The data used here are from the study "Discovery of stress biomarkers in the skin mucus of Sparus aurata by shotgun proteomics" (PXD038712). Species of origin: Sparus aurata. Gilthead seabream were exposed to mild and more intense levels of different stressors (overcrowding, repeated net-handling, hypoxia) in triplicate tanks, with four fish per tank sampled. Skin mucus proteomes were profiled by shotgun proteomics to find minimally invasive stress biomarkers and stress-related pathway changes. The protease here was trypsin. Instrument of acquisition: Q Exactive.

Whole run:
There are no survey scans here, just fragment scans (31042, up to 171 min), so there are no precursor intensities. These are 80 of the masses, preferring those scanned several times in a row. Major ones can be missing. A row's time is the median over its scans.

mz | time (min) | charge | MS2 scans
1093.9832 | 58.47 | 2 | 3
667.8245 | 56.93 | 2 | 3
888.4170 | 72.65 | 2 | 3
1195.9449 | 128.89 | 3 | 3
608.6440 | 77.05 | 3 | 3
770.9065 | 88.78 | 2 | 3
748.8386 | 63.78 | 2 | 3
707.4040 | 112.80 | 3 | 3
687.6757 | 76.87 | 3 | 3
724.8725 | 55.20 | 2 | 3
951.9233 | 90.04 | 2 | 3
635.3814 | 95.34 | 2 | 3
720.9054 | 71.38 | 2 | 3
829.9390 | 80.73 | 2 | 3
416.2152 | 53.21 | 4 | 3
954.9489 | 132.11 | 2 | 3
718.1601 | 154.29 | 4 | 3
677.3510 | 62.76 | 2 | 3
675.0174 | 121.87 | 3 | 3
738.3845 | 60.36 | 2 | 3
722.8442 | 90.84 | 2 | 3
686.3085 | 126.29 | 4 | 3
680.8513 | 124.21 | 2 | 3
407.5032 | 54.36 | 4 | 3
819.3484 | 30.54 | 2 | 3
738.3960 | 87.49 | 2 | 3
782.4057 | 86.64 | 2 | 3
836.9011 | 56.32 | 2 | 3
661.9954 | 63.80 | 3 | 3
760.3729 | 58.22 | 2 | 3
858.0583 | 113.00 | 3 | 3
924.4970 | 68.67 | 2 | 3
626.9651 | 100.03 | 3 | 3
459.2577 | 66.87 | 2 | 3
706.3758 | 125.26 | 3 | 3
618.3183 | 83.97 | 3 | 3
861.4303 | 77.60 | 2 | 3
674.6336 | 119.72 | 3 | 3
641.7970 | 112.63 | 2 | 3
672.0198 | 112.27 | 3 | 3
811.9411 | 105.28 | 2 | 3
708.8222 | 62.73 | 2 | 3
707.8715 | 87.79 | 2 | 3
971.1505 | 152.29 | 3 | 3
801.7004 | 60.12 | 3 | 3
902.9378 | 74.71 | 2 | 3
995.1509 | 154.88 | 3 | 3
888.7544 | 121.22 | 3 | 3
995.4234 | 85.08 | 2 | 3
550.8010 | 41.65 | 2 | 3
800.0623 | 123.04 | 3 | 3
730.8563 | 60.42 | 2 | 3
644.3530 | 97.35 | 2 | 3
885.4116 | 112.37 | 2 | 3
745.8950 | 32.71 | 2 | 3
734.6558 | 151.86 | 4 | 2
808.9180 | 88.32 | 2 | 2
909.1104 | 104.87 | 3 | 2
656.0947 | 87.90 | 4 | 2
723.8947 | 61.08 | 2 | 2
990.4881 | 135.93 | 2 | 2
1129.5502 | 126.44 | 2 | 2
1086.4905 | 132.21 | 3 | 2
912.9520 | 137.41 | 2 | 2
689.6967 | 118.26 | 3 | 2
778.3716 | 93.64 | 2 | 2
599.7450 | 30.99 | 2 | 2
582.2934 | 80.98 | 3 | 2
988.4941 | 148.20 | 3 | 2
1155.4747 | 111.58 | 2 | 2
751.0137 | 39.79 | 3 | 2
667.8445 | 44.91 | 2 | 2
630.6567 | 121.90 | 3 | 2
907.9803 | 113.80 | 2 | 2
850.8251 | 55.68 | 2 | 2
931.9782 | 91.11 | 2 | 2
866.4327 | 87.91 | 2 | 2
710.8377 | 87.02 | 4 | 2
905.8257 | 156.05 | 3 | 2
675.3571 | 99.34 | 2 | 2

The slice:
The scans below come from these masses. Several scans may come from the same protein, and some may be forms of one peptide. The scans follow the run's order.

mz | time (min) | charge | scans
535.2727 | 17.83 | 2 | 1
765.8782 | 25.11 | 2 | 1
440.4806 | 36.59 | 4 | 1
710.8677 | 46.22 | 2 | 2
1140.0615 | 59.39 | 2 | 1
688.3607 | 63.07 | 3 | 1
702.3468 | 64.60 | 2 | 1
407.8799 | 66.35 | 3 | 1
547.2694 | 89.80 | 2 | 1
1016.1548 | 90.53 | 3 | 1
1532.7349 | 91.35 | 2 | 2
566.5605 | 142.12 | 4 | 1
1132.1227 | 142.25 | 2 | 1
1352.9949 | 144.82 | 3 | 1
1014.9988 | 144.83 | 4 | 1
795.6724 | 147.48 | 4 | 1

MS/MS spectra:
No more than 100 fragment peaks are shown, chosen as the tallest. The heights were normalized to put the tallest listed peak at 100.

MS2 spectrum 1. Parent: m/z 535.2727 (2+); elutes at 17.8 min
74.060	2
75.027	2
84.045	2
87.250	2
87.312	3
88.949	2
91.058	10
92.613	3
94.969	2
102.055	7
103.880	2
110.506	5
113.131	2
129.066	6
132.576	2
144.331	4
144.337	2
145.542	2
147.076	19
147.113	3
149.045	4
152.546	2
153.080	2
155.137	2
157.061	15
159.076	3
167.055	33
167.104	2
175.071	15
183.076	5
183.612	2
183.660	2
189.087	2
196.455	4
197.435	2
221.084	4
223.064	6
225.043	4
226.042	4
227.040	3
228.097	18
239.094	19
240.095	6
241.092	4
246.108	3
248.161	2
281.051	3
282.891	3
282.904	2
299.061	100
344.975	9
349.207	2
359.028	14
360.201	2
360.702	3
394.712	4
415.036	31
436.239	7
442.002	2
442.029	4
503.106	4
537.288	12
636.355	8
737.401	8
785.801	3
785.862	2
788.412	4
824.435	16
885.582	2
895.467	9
Putative peptide: SSASTVTSTTK
ID confidence: 99%
Annotation: 147.076 (a2); 228.097 (b3-H2O); 824.435 (y8); 175.071 (b2); 157.061 (b2-H2O); 537.288 (y5); 895.467 (y9); 636.355 (y6); 737.401 (y7); 436.239 (y4); 246.108 (b3); 147.113 (y1); 248.161 (y2); 349.207 (y3); 360.201 (y7-H2O++); 74.060 (imm T)

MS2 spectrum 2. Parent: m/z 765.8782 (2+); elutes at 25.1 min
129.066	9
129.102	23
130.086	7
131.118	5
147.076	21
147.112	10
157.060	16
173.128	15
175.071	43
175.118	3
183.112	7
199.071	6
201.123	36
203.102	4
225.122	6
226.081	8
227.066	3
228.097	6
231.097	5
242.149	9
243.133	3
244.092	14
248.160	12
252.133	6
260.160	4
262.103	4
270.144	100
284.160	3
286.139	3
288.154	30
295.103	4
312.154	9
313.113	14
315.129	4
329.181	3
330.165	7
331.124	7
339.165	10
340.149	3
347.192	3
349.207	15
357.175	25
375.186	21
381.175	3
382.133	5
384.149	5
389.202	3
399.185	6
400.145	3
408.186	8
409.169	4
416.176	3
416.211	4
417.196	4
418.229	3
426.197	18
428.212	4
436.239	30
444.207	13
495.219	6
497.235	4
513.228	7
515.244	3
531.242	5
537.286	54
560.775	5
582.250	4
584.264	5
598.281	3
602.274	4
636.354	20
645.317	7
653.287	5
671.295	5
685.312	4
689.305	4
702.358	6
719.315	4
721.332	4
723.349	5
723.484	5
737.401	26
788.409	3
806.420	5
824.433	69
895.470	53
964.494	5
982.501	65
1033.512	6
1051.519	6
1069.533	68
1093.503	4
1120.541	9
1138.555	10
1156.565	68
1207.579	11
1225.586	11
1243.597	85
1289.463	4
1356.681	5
Relative to scan 1, the neutral mass is about 461.21 Da heavier. Recurring here: scan 1's y2, y3, y4, y5, y6, y7, y8 and y9.
Putative peptide: SSLSSSSASTVTSTTK
ID confidence: 99%
Annotation: 270.144 (b3-H2O); 1243.597 (y13); 824.433 (y8); 1069.533 (y11); 1156.565 (y12); 982.501 (y10); 537.286 (y5); 895.470 (y9); 175.071 (b2); 201.123 (int. SL); 288.154 (b3); 436.239 (y4); 737.401 (y7); 357.175 (b4-H2O); 129.102 (y1-H2O); 375.186 (b4); 147.076 (a2); 636.354 (y6); 157.060 (b2-H2O); 349.207 (y3); 173.128 (int. SL-CO); 244.092 (int. SSS-H2O); 444.207 (b5-H2O); 248.160 (y2); 1225.586 (y13-H2O); 147.112 (y1); 1138.555 (y12-H2O); 130.086 (y1-NH3); 183.112 (int. SL-H2O); 1051.519 (y11-H2O); 964.494 (y10-H2O); 1356.681 (y14); 806.420 (y8-H2O); 531.242 (b6-H2O); 689.305 (b8-H2O); 262.103 (int. SSS); 260.160 (a3); 203.102 (int. TT); 418.229 (y4-H2O); 347.192 (a4); 389.202 (int. STVT)

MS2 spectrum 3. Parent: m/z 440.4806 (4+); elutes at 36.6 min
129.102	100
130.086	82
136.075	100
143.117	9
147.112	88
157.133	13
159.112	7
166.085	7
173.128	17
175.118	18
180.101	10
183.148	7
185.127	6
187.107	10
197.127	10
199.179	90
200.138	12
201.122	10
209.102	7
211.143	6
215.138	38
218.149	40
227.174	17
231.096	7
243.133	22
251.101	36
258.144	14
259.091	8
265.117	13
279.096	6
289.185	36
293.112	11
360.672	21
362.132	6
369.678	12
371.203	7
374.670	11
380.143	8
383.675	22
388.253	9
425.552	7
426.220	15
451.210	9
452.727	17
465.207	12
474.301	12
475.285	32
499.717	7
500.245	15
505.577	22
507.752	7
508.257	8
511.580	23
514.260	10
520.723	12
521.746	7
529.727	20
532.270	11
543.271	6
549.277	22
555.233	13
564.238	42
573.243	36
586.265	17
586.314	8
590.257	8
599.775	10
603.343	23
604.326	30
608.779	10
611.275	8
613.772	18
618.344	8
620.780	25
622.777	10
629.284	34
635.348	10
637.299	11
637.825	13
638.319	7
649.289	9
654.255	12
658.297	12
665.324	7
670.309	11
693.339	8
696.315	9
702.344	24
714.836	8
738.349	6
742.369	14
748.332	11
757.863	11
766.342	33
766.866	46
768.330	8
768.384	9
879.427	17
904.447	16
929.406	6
Putative peptide: IIEEVRDHYESVAAK
ID confidence: 99%
Annotation: 136.075 (imm Y); 129.102 (y1-H2O); 199.179 (a2); 147.112 (y1); 130.086 (y1-NH3); 766.866 (y13++); 218.149 (y2); 289.185 (y3); 475.285 (y5); 604.326 (y6); 702.344 (y12++); 511.580 (y13+++); 549.277 (y14+++); 227.174 (b2); 452.727 (y8++); 904.447 (y8); 500.245 (int. EVRD); 258.144 (int. SVA); 637.825 (y11++); 200.138 (y2-H2O); 757.863 (y13-H2O++); 201.122 (y2-NH3); 514.260 (int. EEVR); 388.253 (y4); 693.339 (y12-H2O++); 508.257 (int. VRDH); 380.143 (int. YES); 586.314 (y6-H2O); 371.203 (int. VRD); 425.552 (y11+++); 362.132 (int. YES-H2O)

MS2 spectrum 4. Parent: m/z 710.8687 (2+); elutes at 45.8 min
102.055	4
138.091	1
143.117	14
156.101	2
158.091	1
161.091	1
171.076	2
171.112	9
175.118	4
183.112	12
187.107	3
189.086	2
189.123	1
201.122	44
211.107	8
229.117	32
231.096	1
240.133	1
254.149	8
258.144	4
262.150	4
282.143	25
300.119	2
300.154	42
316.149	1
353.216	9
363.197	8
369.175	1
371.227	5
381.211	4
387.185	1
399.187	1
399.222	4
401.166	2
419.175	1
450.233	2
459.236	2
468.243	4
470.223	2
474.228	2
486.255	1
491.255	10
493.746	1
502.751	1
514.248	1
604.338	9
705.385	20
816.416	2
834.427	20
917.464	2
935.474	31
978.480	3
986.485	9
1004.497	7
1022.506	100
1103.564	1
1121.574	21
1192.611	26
Putative peptide: EVAVSTETLQTSR
ID confidence: 99%
Annotation: 1022.506 (y9); 201.122 (a2); 300.154 (b3); 229.117 (b2); 935.474 (y8); 1192.611 (y11); 282.143 (b3-H2O); 1121.574 (y10); 705.385 (y6); 834.427 (y7); 143.117 (int. VA-CO); 491.255 (y4); 604.338 (y5); 171.112 (int. VA); 363.197 (y3); 211.107 (b2-H2O); 1004.497 (y9-H2O); 371.227 (a4); 381.211 (b4-H2O); 175.118 (y1); 399.222 (b4); 262.150 (y2); 102.055 (a1); 468.243 (y8++); 258.144 (int. AVS); 187.107 (int. VS); 459.236 (y8-H2O++); 474.228 (y4-NH3); 189.086 (int. ST); 917.464 (y8-H2O); 171.076 (int. ST-H2O); 816.416 (y7-H2O); 502.751 (y9-H2O++); 419.175 (int. STET); 486.255 (b5); 161.091 (int. ST-CO); 231.096 (int. TE); 158.091 (y1-NH3); 240.133 (int. AVS-H2O); 1103.564 (y10-H2O)

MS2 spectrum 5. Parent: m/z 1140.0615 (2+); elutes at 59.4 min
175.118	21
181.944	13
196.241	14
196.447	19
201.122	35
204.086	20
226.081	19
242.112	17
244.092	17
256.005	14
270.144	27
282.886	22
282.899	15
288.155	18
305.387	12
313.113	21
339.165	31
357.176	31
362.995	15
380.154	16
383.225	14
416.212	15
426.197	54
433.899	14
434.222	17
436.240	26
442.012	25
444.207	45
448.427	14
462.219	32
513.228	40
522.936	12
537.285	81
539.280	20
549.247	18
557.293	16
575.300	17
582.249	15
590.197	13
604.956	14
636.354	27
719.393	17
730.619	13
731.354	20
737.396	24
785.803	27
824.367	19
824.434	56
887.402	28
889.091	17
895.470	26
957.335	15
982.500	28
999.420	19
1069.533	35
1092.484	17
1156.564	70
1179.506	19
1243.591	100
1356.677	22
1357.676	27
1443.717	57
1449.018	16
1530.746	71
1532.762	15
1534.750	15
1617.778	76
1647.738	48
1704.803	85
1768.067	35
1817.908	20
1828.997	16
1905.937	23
Compared with scan 2, the neutral mass is about 748.37 Da heavier. Recurring here: scan 2's y7, y8, y9, y10, y11, y12, y13 and y14.
Putative peptide: ISSSSLSSSSLSSSSASTVTSTTK
ID confidence: 99%
Annotation: 1243.591 (y13); 1704.803 (y18); 537.285 (y5); 1617.778 (y17); 1530.746 (y16); 1156.564 (y12); 1443.717 (y15); 824.434 (y8); 444.207 (b5-H2O); 201.122 (b2); 1069.533 (y11); 462.219 (b5); 357.176 (b4-H2O); 982.500 (y10); 636.354 (y6); 270.144 (b3-H2O); 1357.676 (y14 13C); 436.240 (y4); 895.470 (y9); 737.396 (y7); 1356.677 (y14); 731.354 (b8-H2O); 288.155 (b3); 719.393 (y7-H2O); 434.222 (a5); 575.300 (b6); 557.293 (b6-H2O)

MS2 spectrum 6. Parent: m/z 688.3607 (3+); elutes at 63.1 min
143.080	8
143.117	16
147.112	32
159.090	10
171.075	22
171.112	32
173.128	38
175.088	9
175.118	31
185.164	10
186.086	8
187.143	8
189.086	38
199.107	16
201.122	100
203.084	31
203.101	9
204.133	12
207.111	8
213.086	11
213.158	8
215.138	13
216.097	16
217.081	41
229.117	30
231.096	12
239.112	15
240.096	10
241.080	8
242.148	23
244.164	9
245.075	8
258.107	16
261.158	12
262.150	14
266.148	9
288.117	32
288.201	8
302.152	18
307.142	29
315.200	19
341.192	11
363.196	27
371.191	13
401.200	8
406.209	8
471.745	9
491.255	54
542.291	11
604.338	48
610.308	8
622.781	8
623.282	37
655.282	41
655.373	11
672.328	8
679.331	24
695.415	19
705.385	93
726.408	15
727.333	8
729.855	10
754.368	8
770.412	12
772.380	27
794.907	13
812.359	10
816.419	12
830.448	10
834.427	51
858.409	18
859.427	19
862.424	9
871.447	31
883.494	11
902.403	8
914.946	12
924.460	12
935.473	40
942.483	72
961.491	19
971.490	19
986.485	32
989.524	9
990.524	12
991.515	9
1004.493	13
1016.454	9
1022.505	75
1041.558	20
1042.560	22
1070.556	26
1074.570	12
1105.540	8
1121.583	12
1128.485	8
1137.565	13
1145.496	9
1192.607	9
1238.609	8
Relative to scan 4, the neutral mass is about 642.34 Da heavier. The peaks in common include scan 4's y4, y5, y6, y7, y8, y9, y10 and y11. Moved by the same mass: that scan's b2 to 871.447 (b8 here), b3 to 942.483 (b9 here), b4 to 1041.558 (b10 here).
Putative peptide: SEALNKEVAVSTETLQTSR
ID confidence: 99%
Annotation: 705.385 (y6); 1022.505 (y9); 942.483 (b9); 491.255 (y4); 834.427 (y7); 604.338 (y5); 217.081 (b2); 935.473 (y8); 189.086 (a2); 288.117 (b3); 175.118 (y1); 871.447 (b8); 772.380 (b7); 363.196 (y3); 1042.560 (b10 13C); 1041.558 (b10); 262.150 (y2); 1004.493 (y9-H2O); 1121.583 (y10); 816.419 (y7-H2O); 471.745 (b9++); 1192.607 (y11); 754.368 (b7-H2O); 401.200 (b4)

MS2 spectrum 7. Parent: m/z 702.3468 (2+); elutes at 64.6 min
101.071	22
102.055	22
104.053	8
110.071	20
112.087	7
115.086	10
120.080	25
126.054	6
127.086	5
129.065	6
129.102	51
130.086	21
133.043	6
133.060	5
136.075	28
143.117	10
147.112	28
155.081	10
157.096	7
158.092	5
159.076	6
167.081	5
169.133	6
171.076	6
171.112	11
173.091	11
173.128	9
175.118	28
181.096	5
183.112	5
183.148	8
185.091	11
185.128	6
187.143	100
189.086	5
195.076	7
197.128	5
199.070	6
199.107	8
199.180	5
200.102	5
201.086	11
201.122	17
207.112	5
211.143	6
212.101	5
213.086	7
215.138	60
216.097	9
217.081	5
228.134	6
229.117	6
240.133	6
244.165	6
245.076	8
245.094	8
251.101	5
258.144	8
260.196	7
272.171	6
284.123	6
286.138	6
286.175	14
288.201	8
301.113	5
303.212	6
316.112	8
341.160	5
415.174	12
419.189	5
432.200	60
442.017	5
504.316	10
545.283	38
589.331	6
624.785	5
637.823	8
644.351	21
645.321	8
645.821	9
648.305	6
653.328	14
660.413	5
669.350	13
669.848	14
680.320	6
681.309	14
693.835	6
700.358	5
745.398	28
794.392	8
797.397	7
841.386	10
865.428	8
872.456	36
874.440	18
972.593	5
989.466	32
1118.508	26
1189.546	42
Putative peptide: TLAEDETVLPC(+57.02)R
ID confidence: 99%
Annotation: 187.143 (a2); 432.200 (y3); 215.138 (b2); 1189.546 (y10); 545.283 (y4); 989.466 (y8); 745.398 (y6); 175.118 (y1); 1118.508 (y9); 102.055 (imm E); 644.351 (y5); 874.440 (y7); 286.175 (b3); 415.174 (y3-NH3); 841.386 (b8-H2O); 316.112 (int. AED); 112.087 (imm R-NH3); 693.835 (precursor-NH3++); 133.043 (imm C(cam)); 158.092 (y1-NH3); 197.128 (b2-H2O)

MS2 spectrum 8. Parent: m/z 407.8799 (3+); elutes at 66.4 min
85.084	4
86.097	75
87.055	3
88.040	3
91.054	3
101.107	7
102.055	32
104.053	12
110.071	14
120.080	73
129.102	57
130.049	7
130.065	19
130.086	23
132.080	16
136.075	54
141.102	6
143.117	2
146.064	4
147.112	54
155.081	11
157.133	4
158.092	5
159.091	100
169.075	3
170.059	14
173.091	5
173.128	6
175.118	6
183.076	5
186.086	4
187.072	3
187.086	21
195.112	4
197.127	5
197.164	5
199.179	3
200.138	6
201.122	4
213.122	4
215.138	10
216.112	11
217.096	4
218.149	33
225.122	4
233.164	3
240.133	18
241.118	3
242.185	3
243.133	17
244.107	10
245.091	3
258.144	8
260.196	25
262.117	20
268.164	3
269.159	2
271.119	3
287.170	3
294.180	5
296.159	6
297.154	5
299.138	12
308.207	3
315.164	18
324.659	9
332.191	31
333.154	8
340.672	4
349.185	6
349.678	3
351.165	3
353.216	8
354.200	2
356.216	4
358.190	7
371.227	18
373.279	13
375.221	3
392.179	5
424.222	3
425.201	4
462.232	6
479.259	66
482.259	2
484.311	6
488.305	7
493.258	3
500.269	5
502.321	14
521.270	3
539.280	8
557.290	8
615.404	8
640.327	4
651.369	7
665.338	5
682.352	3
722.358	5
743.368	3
Putative peptide: KELEGWFNAK
ID confidence: 99%
Annotation: 159.091 (imm W); 86.097 (imm L/I); 120.080 (imm F); 479.259 (y4); 129.102 (y1-H2O); 147.112 (y1); 218.149 (y2); 102.055 (imm E); 332.191 (y3); 130.086 (y1-NH3); 262.117 (int. FN); 371.227 (b3); 240.133 (y4++); 315.164 (y3-NH3); 243.133 (int. EL); 216.112 (int. GW-CO); 244.107 (int. GW); 215.138 (int. EL-CO); 324.659 (y5-NH3++); 557.290 (b5); 333.154 (int. FNA); 353.216 (b3-H2O); 539.280 (b5-H2O); 258.144 (b2); 101.107 (a1); 462.232 (y4-NH3); 200.138 (y2-H2O); 158.092 (int. NA-CO); 665.338 (y5); 722.358 (y6); 500.269 (b4); 201.122 (y2-NH3); 225.122 (int. EL-H2O); 186.086 (int. NA); 241.118 (b2-NH3); 87.055 (imm N); 187.072 (int. EG); 743.368 (b6); 482.259 (b4-H2O); 354.200 (b3-NH3)

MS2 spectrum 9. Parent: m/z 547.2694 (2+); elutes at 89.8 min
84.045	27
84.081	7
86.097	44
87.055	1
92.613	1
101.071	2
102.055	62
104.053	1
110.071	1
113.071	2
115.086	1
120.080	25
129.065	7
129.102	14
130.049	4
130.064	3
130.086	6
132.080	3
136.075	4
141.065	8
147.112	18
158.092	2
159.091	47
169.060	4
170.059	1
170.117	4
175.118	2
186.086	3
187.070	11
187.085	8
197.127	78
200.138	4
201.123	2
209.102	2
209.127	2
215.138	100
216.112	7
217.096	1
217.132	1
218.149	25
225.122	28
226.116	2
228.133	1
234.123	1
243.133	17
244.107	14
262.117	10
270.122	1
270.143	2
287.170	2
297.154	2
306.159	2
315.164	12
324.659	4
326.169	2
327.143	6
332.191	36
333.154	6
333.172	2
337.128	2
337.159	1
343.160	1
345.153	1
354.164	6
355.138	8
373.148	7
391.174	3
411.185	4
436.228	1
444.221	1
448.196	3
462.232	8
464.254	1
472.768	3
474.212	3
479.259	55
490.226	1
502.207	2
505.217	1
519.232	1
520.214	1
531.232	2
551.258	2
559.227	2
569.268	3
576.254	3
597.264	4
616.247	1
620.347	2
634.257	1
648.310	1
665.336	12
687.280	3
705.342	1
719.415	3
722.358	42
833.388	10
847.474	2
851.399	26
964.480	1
Against scan 8, this peptide measures about 128.09 Da lighter. The peaks in common include scan 8's y1, y2, y3, y4, y5 and y6. Shifted by that mass: scan 8's b3 to 243.133 (b2 here).
Putative peptide: ELEGWFNAK
ID confidence: 99%
Annotation: 215.138 (a2); 102.055 (a1); 479.259 (y4); 159.091 (imm W); 86.097 (imm L/I); 722.358 (y6); 332.191 (y3); 225.122 (b2-H2O); 84.045 (imm E-H2O); 851.399 (y7); 120.080 (imm F); 218.149 (y2); 147.112 (y1); 243.133 (b2); 244.107 (int. GW); 129.102 (y1-H2O); 665.336 (y5); 315.164 (y3-NH3); 187.070 (int. EG); 262.117 (int. FN); 833.388 (y7-H2O); 462.232 (y4-NH3); 355.138 (int. EGW-H2O); 84.081 (imm K-NH3); 216.112 (int. GW-CO); 373.148 (int. EGW); 130.086 (y1-NH3); 333.154 (int. FNA); 354.164 (b3-H2O); 324.659 (y5-NH3++); 597.264 (b5-H2O); 169.060 (int. EG-H2O); 200.138 (y2-H2O); 411.185 (b4-H2O); 448.196 (int. WFN); 391.174 (int. GWF); 186.086 (int. NA); 333.172 (y5++); 201.123 (y2-NH3); 158.092 (int. NA-CO); 505.217 (int. GWFN); 87.055 (imm N); 520.214 (int. EGWF); 234.123 (int. FN-CO); 648.310 (y5-NH3); 964.480 (y8); 519.232 (int. WFNA)

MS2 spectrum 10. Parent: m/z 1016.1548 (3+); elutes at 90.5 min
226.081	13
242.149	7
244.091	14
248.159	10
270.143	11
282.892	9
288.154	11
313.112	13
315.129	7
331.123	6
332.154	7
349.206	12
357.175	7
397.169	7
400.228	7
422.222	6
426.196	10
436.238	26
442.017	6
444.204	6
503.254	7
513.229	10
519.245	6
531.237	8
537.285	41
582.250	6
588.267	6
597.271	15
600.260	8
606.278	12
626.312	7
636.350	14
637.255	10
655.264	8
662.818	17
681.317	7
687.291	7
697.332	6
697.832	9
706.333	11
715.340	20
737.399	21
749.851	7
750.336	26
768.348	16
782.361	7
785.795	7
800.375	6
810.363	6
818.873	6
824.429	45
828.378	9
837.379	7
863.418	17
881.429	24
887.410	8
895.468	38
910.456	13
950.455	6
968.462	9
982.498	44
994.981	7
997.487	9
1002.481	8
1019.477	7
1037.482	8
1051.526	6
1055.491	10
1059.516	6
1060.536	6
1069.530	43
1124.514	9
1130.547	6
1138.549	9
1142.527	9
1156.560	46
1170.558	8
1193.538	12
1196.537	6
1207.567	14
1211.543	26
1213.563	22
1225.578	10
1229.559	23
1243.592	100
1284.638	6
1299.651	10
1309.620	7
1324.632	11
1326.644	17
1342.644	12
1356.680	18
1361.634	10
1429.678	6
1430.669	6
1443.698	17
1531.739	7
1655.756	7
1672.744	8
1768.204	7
Putative peptide: LLDGE(-18.01)GGGSISSSSLSSSSLSSSSASTVTSTTK
ID confidence: 40%
Lower-ranked matches: LLD(-18.01)GEGGGSISSSSLSSSSLSSSSASTVTSTTK (30%)
These differ only in where the modification sits.
Annotation for the leading candidate: 1243.592 (y13); 1156.560 (y12); 824.429 (y8); 982.498 (y10); 1069.530 (y11); 537.285 (y5); 895.468 (y9); 1211.543 (b14-H2O); 750.336 (b9-H2O); 436.238 (y4); 881.429 (b10); 1229.559 (b14); 737.399 (y7); 1356.680 (y14); 863.418 (b10-H2O); 1443.698 (y15); 768.348 (b9); 636.350 (y6); 226.081 (int. GE(-18.01)G); 349.206 (y3); 606.278 (b7-H2O); 1342.644 (b15); 288.154 (int. SIS); 270.143 (int. SIS-H2O); 1055.491 (b12); 1225.578 (y13-H2O); 248.159 (y2); 968.462 (b11); 1142.527 (b13); 1124.514 (b13-H2O); 1138.549 (y12-H2O); 1037.482 (b12-H2O); 1672.744 (b19-H2O); 397.169 (int. LDGE(-18.01)); 681.317 (b8); 950.455 (b11-H2O); 1429.678 (b16); 1051.526 (y11-H2O)

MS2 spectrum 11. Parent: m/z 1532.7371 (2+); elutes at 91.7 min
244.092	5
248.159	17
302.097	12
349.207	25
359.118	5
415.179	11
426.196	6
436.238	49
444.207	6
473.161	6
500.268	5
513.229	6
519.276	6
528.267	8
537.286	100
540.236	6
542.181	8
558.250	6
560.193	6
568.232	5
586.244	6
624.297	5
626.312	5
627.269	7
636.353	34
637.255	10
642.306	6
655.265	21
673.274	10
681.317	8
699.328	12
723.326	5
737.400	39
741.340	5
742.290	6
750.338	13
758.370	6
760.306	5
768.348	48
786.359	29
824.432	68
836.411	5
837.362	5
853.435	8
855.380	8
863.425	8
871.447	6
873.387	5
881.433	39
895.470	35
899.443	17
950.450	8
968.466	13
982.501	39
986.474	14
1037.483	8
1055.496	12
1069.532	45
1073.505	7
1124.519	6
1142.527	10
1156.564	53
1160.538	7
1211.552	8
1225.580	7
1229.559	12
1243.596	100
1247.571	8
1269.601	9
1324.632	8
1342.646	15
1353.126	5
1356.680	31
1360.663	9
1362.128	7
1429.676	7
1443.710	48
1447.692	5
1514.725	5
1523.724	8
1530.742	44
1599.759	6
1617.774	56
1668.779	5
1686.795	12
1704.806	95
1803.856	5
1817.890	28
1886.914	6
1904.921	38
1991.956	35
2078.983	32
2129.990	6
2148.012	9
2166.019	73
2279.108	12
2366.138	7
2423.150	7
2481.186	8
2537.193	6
Against scan 5, the neutral mass is about 785.35 Da heavier. The peaks in common include that scan's y11, y12, y13, y14, y15, y16, y17 and y18. Shifted by that mass: scan 5's b2 to 986.474 (b11 here), b3 to 1073.505 (b12 here), b5 to 1247.571 (b14 here), b6 to 1360.663 (b15 here).
Putative peptide: LLDGEGGGSISSSSLSSSSLSSSSASTVTSTTK
ID confidence: 99%
Annotation: 1243.596 (y13); 537.286 (y5); 1704.806 (y18); 2166.019 (y23); 824.432 (y8); 1617.774 (y17); 1156.564 (y12); 436.238 (y4); 1443.710 (y15); 768.348 (b9-H2O); 1069.532 (y11); 1530.742 (y16); 881.433 (b10-H2O); 982.501 (y10); 737.400 (y7); 1904.921 (y20); 895.470 (y9); 1991.956 (y21); 636.353 (y6); 2078.983 (y22); 1356.680 (y14); 786.359 (b9); 1817.890 (y19); 349.207 (y3); 899.443 (b10); 248.159 (y2); 1342.646 (b15-H2O); 986.474 (b11); 968.466 (b11-H2O); 1055.496 (b12-H2O); 2279.108 (y24); 699.328 (b8); 302.097 (int. DGE); 1686.795 (y18-H2O); 1229.559 (b14-H2O); 415.179 (int. LDGE); 1142.527 (b13-H2O); 2148.012 (y23-H2O); 1360.663 (b15); 681.317 (b8-H2O); 528.267 (b5); 1247.571 (b14); 1523.724 (precursor-H2O++); 1073.505 (b12); 2366.138 (y25); 1160.538 (b13); 2423.150 (y26); 1225.580 (y13-H2O); 1429.676 (b16-H2O); 1362.128 (y30++); 1886.914 (y20-H2O); 871.447 (a10); 2537.193 (y28); 519.276 (y5-H2O); 642.306 (b7); 1599.759 (y17-H2O); 1447.692 (b16); 1803.856 (b20-H2O); 500.268 (a5); 244.092 (int. GEG); 624.297 (b7-H2O); 359.118 (int. DGEG); 1353.126 (y30-H2O++)

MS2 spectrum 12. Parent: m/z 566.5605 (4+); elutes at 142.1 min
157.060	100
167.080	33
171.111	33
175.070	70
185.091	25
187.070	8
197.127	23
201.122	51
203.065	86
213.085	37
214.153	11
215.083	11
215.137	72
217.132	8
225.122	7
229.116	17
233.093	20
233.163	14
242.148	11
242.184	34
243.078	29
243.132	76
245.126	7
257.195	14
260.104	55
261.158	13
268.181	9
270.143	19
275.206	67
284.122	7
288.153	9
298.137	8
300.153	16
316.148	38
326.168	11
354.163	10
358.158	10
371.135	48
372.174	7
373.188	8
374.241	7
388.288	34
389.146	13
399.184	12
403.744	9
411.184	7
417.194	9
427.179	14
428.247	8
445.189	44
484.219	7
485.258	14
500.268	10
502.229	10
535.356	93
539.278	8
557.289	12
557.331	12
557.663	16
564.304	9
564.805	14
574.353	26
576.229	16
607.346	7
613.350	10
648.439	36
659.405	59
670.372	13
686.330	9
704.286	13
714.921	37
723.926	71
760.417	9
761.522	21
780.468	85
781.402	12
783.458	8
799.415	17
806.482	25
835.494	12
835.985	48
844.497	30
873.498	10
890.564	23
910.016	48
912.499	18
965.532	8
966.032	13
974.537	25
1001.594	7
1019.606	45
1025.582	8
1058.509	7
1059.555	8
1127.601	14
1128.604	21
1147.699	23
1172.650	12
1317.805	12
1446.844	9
Putative peptide: SDLEMQIEGLKEELIFLKK
ID confidence: 99%
Annotation: 535.356 (y4); 203.065 (b2); 780.468 (y13++); 243.132 (int. LE); 215.137 (int. LE-CO); 723.926 (y12++); 175.070 (a2); 275.206 (y2); 659.405 (y11++); 260.104 (int. MQ); 201.122 (int. DL-CO); 371.135 (int. EMQ-H2O); 835.985 (y14-NH3++); 910.016 (y15++); 1019.606 (y8); 445.189 (b4); 316.148 (b3); 714.921 (y12-H2O++); 648.439 (y5); 388.288 (y3); 242.184 (int. LK); 171.111 (int. GL); 844.497 (y14++); 574.353 (y9++); 974.537 (y16++); 1147.699 (y9); 890.564 (y7); 761.522 (y6); 229.116 (int. DL); 576.229 (b5); 300.153 (int. IEG); 427.179 (b4-H2O); 257.195 (y2-H2O); 485.258 (int. EELI); 233.163 (int. IF-CO); 261.158 (int. IF); 389.146 (int. EMQ); 966.032 (y16-NH3++); 704.286 (b6); 835.494 (y14-H2O++); 1317.805 (y11); 214.153 (int. QI-CO); 242.148 (int. QI); 358.158 (int. DLE); 354.163 (int. EEL-H2O); 500.268 (int. LKEE); 502.229 (int. LEMQ); 1446.844 (y12); 288.153 (a3); 268.181 (y4++); 417.194 (a4); 298.137 (b3-H2O); 965.532 (y16-H2O++); 373.188 (int. MQI); 428.247 (int. EGLK); 187.070 (int. EG); 372.174 (int. EEL); 374.241 (int. LIF); 1001.594 (y8-H2O); 225.122 (int. LE-H2O)

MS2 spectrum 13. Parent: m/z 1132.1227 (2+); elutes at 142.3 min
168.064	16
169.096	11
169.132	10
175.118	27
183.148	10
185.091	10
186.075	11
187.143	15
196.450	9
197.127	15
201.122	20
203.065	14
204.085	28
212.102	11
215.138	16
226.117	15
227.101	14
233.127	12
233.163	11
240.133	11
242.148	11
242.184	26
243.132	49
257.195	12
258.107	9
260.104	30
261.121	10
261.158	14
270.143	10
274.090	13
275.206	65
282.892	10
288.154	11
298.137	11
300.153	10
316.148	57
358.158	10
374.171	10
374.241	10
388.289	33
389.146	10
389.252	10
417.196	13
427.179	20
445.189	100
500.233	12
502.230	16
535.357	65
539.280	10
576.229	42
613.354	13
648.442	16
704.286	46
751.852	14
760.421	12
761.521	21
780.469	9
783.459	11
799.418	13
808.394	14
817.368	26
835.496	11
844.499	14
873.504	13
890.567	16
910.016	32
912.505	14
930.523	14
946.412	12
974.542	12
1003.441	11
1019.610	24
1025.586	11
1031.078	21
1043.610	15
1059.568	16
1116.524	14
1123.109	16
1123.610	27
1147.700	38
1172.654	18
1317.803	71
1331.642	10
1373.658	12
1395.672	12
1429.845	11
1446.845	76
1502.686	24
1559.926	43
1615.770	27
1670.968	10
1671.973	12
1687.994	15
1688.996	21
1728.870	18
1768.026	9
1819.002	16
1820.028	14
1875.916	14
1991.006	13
Same neutral mass as scan 12, at another charge and at about the same time. Shared peaks include that scan's y8, y9, y11, y12, y13++, y14++, y15++ and y16++.
Putative peptide: SDLEMQIEGLKEELIFLKK
ID confidence: 90%
Annotation: 445.189 (b4); 1446.845 (y12); 1317.803 (y11); 275.206 (y2); 535.357 (y4); 316.148 (b3); 243.132 (int. LE); 704.286 (b6); 1559.926 (y13); 576.229 (b5); 1147.700 (y9); 388.289 (y3); 910.016 (y15++); 260.104 (int. MQ); 1123.610 (precursor-NH3++); 1615.770 (b14); 817.368 (b7); 242.184 (int. LK); 1502.686 (b13); 1019.610 (y8); 1688.996 (y14 13C); 761.521 (y6); 1031.078 (y17++); 427.179 (b4-H2O); 1728.870 (b15); 890.567 (y7); 648.442 (y5); 215.138 (int. LE-CO); 502.230 (int. LEMQ); 1123.109 (precursor-H2O++); 1687.994 (y14); 203.065 (b2); 1875.916 (b16); 1116.524 (b10); 808.394 (b14++); 844.499 (y14++); 261.158 (int. IF); 751.852 (b13++); 417.196 (a4); 974.542 (y16++); 1373.658 (b12); 946.412 (b8); 1671.973 (y14-NH3 13C); 257.195 (y2-H2O); 233.163 (int. IF-CO); 298.137 (b3-H2O); 288.154 (a3); 1003.441 (b9); 835.496 (y14-H2O++); 242.148 (int. QI); 389.146 (int. EMQ); 389.252 (int. FLK); 374.171 (int. LEM); 1670.968 (y14-NH3); 358.158 (int. DLE); 300.153 (int. IEG); 374.241 (int. LIF); 780.469 (y13++)

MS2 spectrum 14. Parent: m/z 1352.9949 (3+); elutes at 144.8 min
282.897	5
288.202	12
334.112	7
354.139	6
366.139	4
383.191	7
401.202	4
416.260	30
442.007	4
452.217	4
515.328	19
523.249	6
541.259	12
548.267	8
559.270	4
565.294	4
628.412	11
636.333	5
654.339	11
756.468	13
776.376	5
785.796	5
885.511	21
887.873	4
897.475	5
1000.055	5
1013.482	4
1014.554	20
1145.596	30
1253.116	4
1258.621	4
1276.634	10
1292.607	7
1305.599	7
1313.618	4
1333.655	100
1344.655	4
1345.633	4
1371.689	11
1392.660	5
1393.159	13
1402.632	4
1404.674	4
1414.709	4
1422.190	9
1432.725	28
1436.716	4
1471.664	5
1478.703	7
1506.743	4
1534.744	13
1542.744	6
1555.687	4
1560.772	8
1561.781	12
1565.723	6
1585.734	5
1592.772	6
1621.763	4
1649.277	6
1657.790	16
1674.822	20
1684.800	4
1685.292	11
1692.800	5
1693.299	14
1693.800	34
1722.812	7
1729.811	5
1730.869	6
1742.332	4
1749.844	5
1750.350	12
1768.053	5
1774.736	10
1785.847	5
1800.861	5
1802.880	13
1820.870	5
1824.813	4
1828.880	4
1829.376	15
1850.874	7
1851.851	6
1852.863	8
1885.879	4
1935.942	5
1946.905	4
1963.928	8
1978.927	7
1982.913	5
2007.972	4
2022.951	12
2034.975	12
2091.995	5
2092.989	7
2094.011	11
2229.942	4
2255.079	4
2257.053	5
Putative peptide: ASLEGTLAETQNRYGMQLAGYQNQVGMMEEQLVQLR
ID confidence: 99%
Annotation: 1333.655 (y11); 1693.800 (y29++ 13C); 1145.596 (y9); 416.260 (y3); 1432.725 (y12); 885.511 (y7); 1674.822 (y14); 1014.554 (y8); 515.328 (y4); 1657.790 (y28++); 1829.376 (y32++ 13C); 1693.299 (y29++); 756.468 (y6); 1802.880 (y15); 1534.744 (b14); 1750.350 (y30++ 13C); 1561.781 (y13 13C); 541.259 (b6-H2O); 288.202 (y2); 2034.975 (b19); 2022.951 (y17); 654.339 (b7-H2O); 2094.011 (y18); 1685.292 (y29-NH3++ 13C); 1371.689 (b13); 628.412 (y5); 1276.634 (y10); 1963.928 (b18); 1560.772 (y13); 1478.703 (y25++); 2092.989 (b20 13C); 1850.874 (b17); 1722.812 (b16); 383.191 (b4-H2O); 1649.277 (y28-NH3++); 1542.744 (y26++); 1785.847 (y15-NH3); 2091.995 (b20); 1935.942 (a18); 1749.844 (y30++); 1506.743 (a14); 2255.079 (b21); 1828.880 (y32++); 1414.709 (y12-H2O); 1258.621 (y10-H2O); 1684.800 (y29-NH3++); 559.270 (b6); 401.202 (b4); 1946.905 (b18-NH3)

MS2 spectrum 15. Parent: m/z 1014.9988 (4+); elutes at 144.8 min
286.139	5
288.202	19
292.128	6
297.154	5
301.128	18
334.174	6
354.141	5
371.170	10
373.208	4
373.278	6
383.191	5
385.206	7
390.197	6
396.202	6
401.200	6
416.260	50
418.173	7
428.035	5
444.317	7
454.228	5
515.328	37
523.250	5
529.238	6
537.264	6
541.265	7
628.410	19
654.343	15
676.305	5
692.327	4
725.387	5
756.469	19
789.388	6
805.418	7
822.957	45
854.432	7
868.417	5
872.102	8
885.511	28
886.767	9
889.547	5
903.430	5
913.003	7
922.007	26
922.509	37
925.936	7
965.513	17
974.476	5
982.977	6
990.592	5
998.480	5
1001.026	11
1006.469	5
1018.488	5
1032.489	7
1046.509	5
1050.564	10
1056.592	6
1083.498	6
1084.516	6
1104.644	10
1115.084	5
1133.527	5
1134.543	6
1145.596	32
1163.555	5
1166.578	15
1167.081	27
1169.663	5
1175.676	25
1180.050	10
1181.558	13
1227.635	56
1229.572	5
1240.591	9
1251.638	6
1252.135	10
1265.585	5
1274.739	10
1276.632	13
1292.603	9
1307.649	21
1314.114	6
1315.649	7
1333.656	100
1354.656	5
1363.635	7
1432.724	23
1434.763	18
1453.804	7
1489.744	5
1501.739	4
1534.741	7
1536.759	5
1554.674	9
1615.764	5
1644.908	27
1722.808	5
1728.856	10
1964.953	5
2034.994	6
The same neutral mass as scan 14, in a different charge state and at about the same time. The peaks in common include scan 14's y4, y5, y6, y7, y9, y10, y11 and y12.
Putative peptide: ASLEGTLAETQNRYGMQLAGYQNQVGMMEEQLVQLR
ID confidence: 90%
Annotation: 1333.656 (y11); 416.260 (y3); 515.328 (y4); 1145.596 (y9); 885.511 (y7); 1432.724 (y12); 288.202 (y2); 756.469 (y6); 628.410 (y5); 654.343 (b7-H2O); 1276.632 (y10); 1315.649 (y11-H2O); 925.936 (b17++); 1534.741 (b14); 541.265 (b6-H2O); 401.200 (b4); 292.128 (int. AGY); 2034.994 (b19); 1084.516 (b11-NH3); 383.191 (b4-H2O); 1354.656 (b13-NH3); 1046.509 (b20++); 725.387 (b8-H2O); 1722.808 (b16); 974.476 (y16-H2O++); 373.208 (a4)

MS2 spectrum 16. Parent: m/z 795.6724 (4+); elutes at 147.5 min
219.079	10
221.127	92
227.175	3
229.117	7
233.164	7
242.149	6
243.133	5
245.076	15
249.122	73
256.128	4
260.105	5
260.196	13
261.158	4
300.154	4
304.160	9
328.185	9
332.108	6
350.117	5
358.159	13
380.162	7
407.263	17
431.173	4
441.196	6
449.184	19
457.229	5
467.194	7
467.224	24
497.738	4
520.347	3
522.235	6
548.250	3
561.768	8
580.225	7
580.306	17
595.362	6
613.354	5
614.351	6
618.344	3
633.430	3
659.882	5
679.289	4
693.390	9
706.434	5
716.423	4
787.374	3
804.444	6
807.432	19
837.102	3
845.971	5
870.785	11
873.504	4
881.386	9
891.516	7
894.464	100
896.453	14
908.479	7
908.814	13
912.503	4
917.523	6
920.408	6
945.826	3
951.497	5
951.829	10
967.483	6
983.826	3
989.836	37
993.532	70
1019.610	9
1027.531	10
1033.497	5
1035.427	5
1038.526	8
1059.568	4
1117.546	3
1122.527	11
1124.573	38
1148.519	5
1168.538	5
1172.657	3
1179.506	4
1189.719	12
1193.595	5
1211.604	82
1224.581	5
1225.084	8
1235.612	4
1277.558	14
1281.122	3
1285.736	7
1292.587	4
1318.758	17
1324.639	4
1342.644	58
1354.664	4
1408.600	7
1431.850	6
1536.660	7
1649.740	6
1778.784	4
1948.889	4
Putative peptide: VLDELTMSRSDLEMQIEGLKEELIFLK
ID confidence: 99%
Annotation: 989.836 (y25+++); 407.263 (y3); 1318.758 (y11); 260.196 (y2); 908.814 (y23+++ 13C); 358.159 (int. LDE); 1189.719 (y10); 870.785 (y22+++); 951.829 (y24+++ 13C); 1027.531 (y26+++); 328.185 (b3); 1019.610 (y8); 891.516 (y7); 908.479 (y23+++); 1431.850 (y12); 595.362 (y10++); 845.971 (y14++); 951.497 (y24+++); 457.229 (b4); 659.882 (y11++); 716.423 (y12++); 873.504 (y7-H2O); 300.154 (int. IEG); 633.430 (y5); 837.102 (y21+++); 520.347 (y4)

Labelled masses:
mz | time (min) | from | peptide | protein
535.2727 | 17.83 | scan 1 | SSASTVTSTTK | Keratin, type I cytoskeletal 13-like (A0A671WEC4) (or a close relative)
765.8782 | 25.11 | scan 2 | SSLSSSSASTVTSTTK | Keratin, type I cytoskeletal 13-like (A0A671WEC4) (or a close relative)
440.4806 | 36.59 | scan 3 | IIEEVRDHYESVAAK | Keratin, type I cytoskeletal 13-like (A0A671WEC4) (or a close relative)
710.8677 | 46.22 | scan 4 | EVAVSTETLQTSR | Keratin, type I cytoskeletal 13-like (A0A671WEC4) (or a close relative)
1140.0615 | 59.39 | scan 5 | ISSSSLSSSSLSSSSASTVTSTTK | Keratin, type I cytoskeletal 13-like (A0A671WEC4) (or a close relative)
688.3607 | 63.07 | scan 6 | SEALNKEVAVSTETLQTSR | Keratin, type I cytoskeletal 13-like (A0A671WEC4) (or a close relative)
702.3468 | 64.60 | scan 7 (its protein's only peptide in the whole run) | TLAEDETVLPC(+57.02)R | nectin4a (rests on one peptide)
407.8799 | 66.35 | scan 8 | KELEGWFNAK | Keratin, type I cytoskeletal 13-like (A0A671WEC4) (or a close relative)
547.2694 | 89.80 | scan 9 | ELEGWFNAK | Keratin, type I cytoskeletal 13-like (A0A671WEC4) (or a close relative)
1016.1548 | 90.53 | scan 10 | LLDGE(-18.01)GGGSISSSSLSSSSLSSSSASTVTSTTK (only a guess) | Keratin, type I cytoskeletal 13-like (A0A671WEC4) (or a close relative), if the peptide is right
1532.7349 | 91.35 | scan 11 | LLDGEGGGSISSSSLSSSSLSSSSASTVTSTTK | Keratin, type I cytoskeletal 13-like (A0A671WEC4) (or a close relative)
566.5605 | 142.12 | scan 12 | SDLEMQIEGLKEELIFLKK | Keratin, type I cytoskeletal 13-like (A0A671WEC4) (or a close relative)
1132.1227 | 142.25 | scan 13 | SDLEMQIEGLKEELIFLKK | Keratin, type I cytoskeletal 13-like (A0A671WEC4) (or a close relative)
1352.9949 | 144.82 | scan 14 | ASLEGTLAETQNRYGMQLAGYQNQVGMMEEQLVQLR | Keratin, type I cytoskeletal 13-like (A0A671WEC4) (or a close relative)
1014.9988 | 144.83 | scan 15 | ASLEGTLAETQNRYGMQLAGYQNQVGMMEEQLVQLR | Keratin, type I cytoskeletal 13-like (A0A671WEC4) (or a close relative)
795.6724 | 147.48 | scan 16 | VLDELTMSRSDLEMQIEGLKEELIFLK | Keratin, type I cytoskeletal 13-like (A0A671WEC4) (or a close relative)

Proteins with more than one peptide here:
- Scans 1, 2, 3, 4, 5, 6, 8, 9, 11, 12, 13, 14, 15 and 16: 12 peptides of Keratin, type I cytoskeletal 13-like (LOC115575999, A0A671WEC4). These scans cover residues 208-235, 267-281, 284-312, 337-372 and 402-434 of its 461 residues. Scan 10 may belong here too.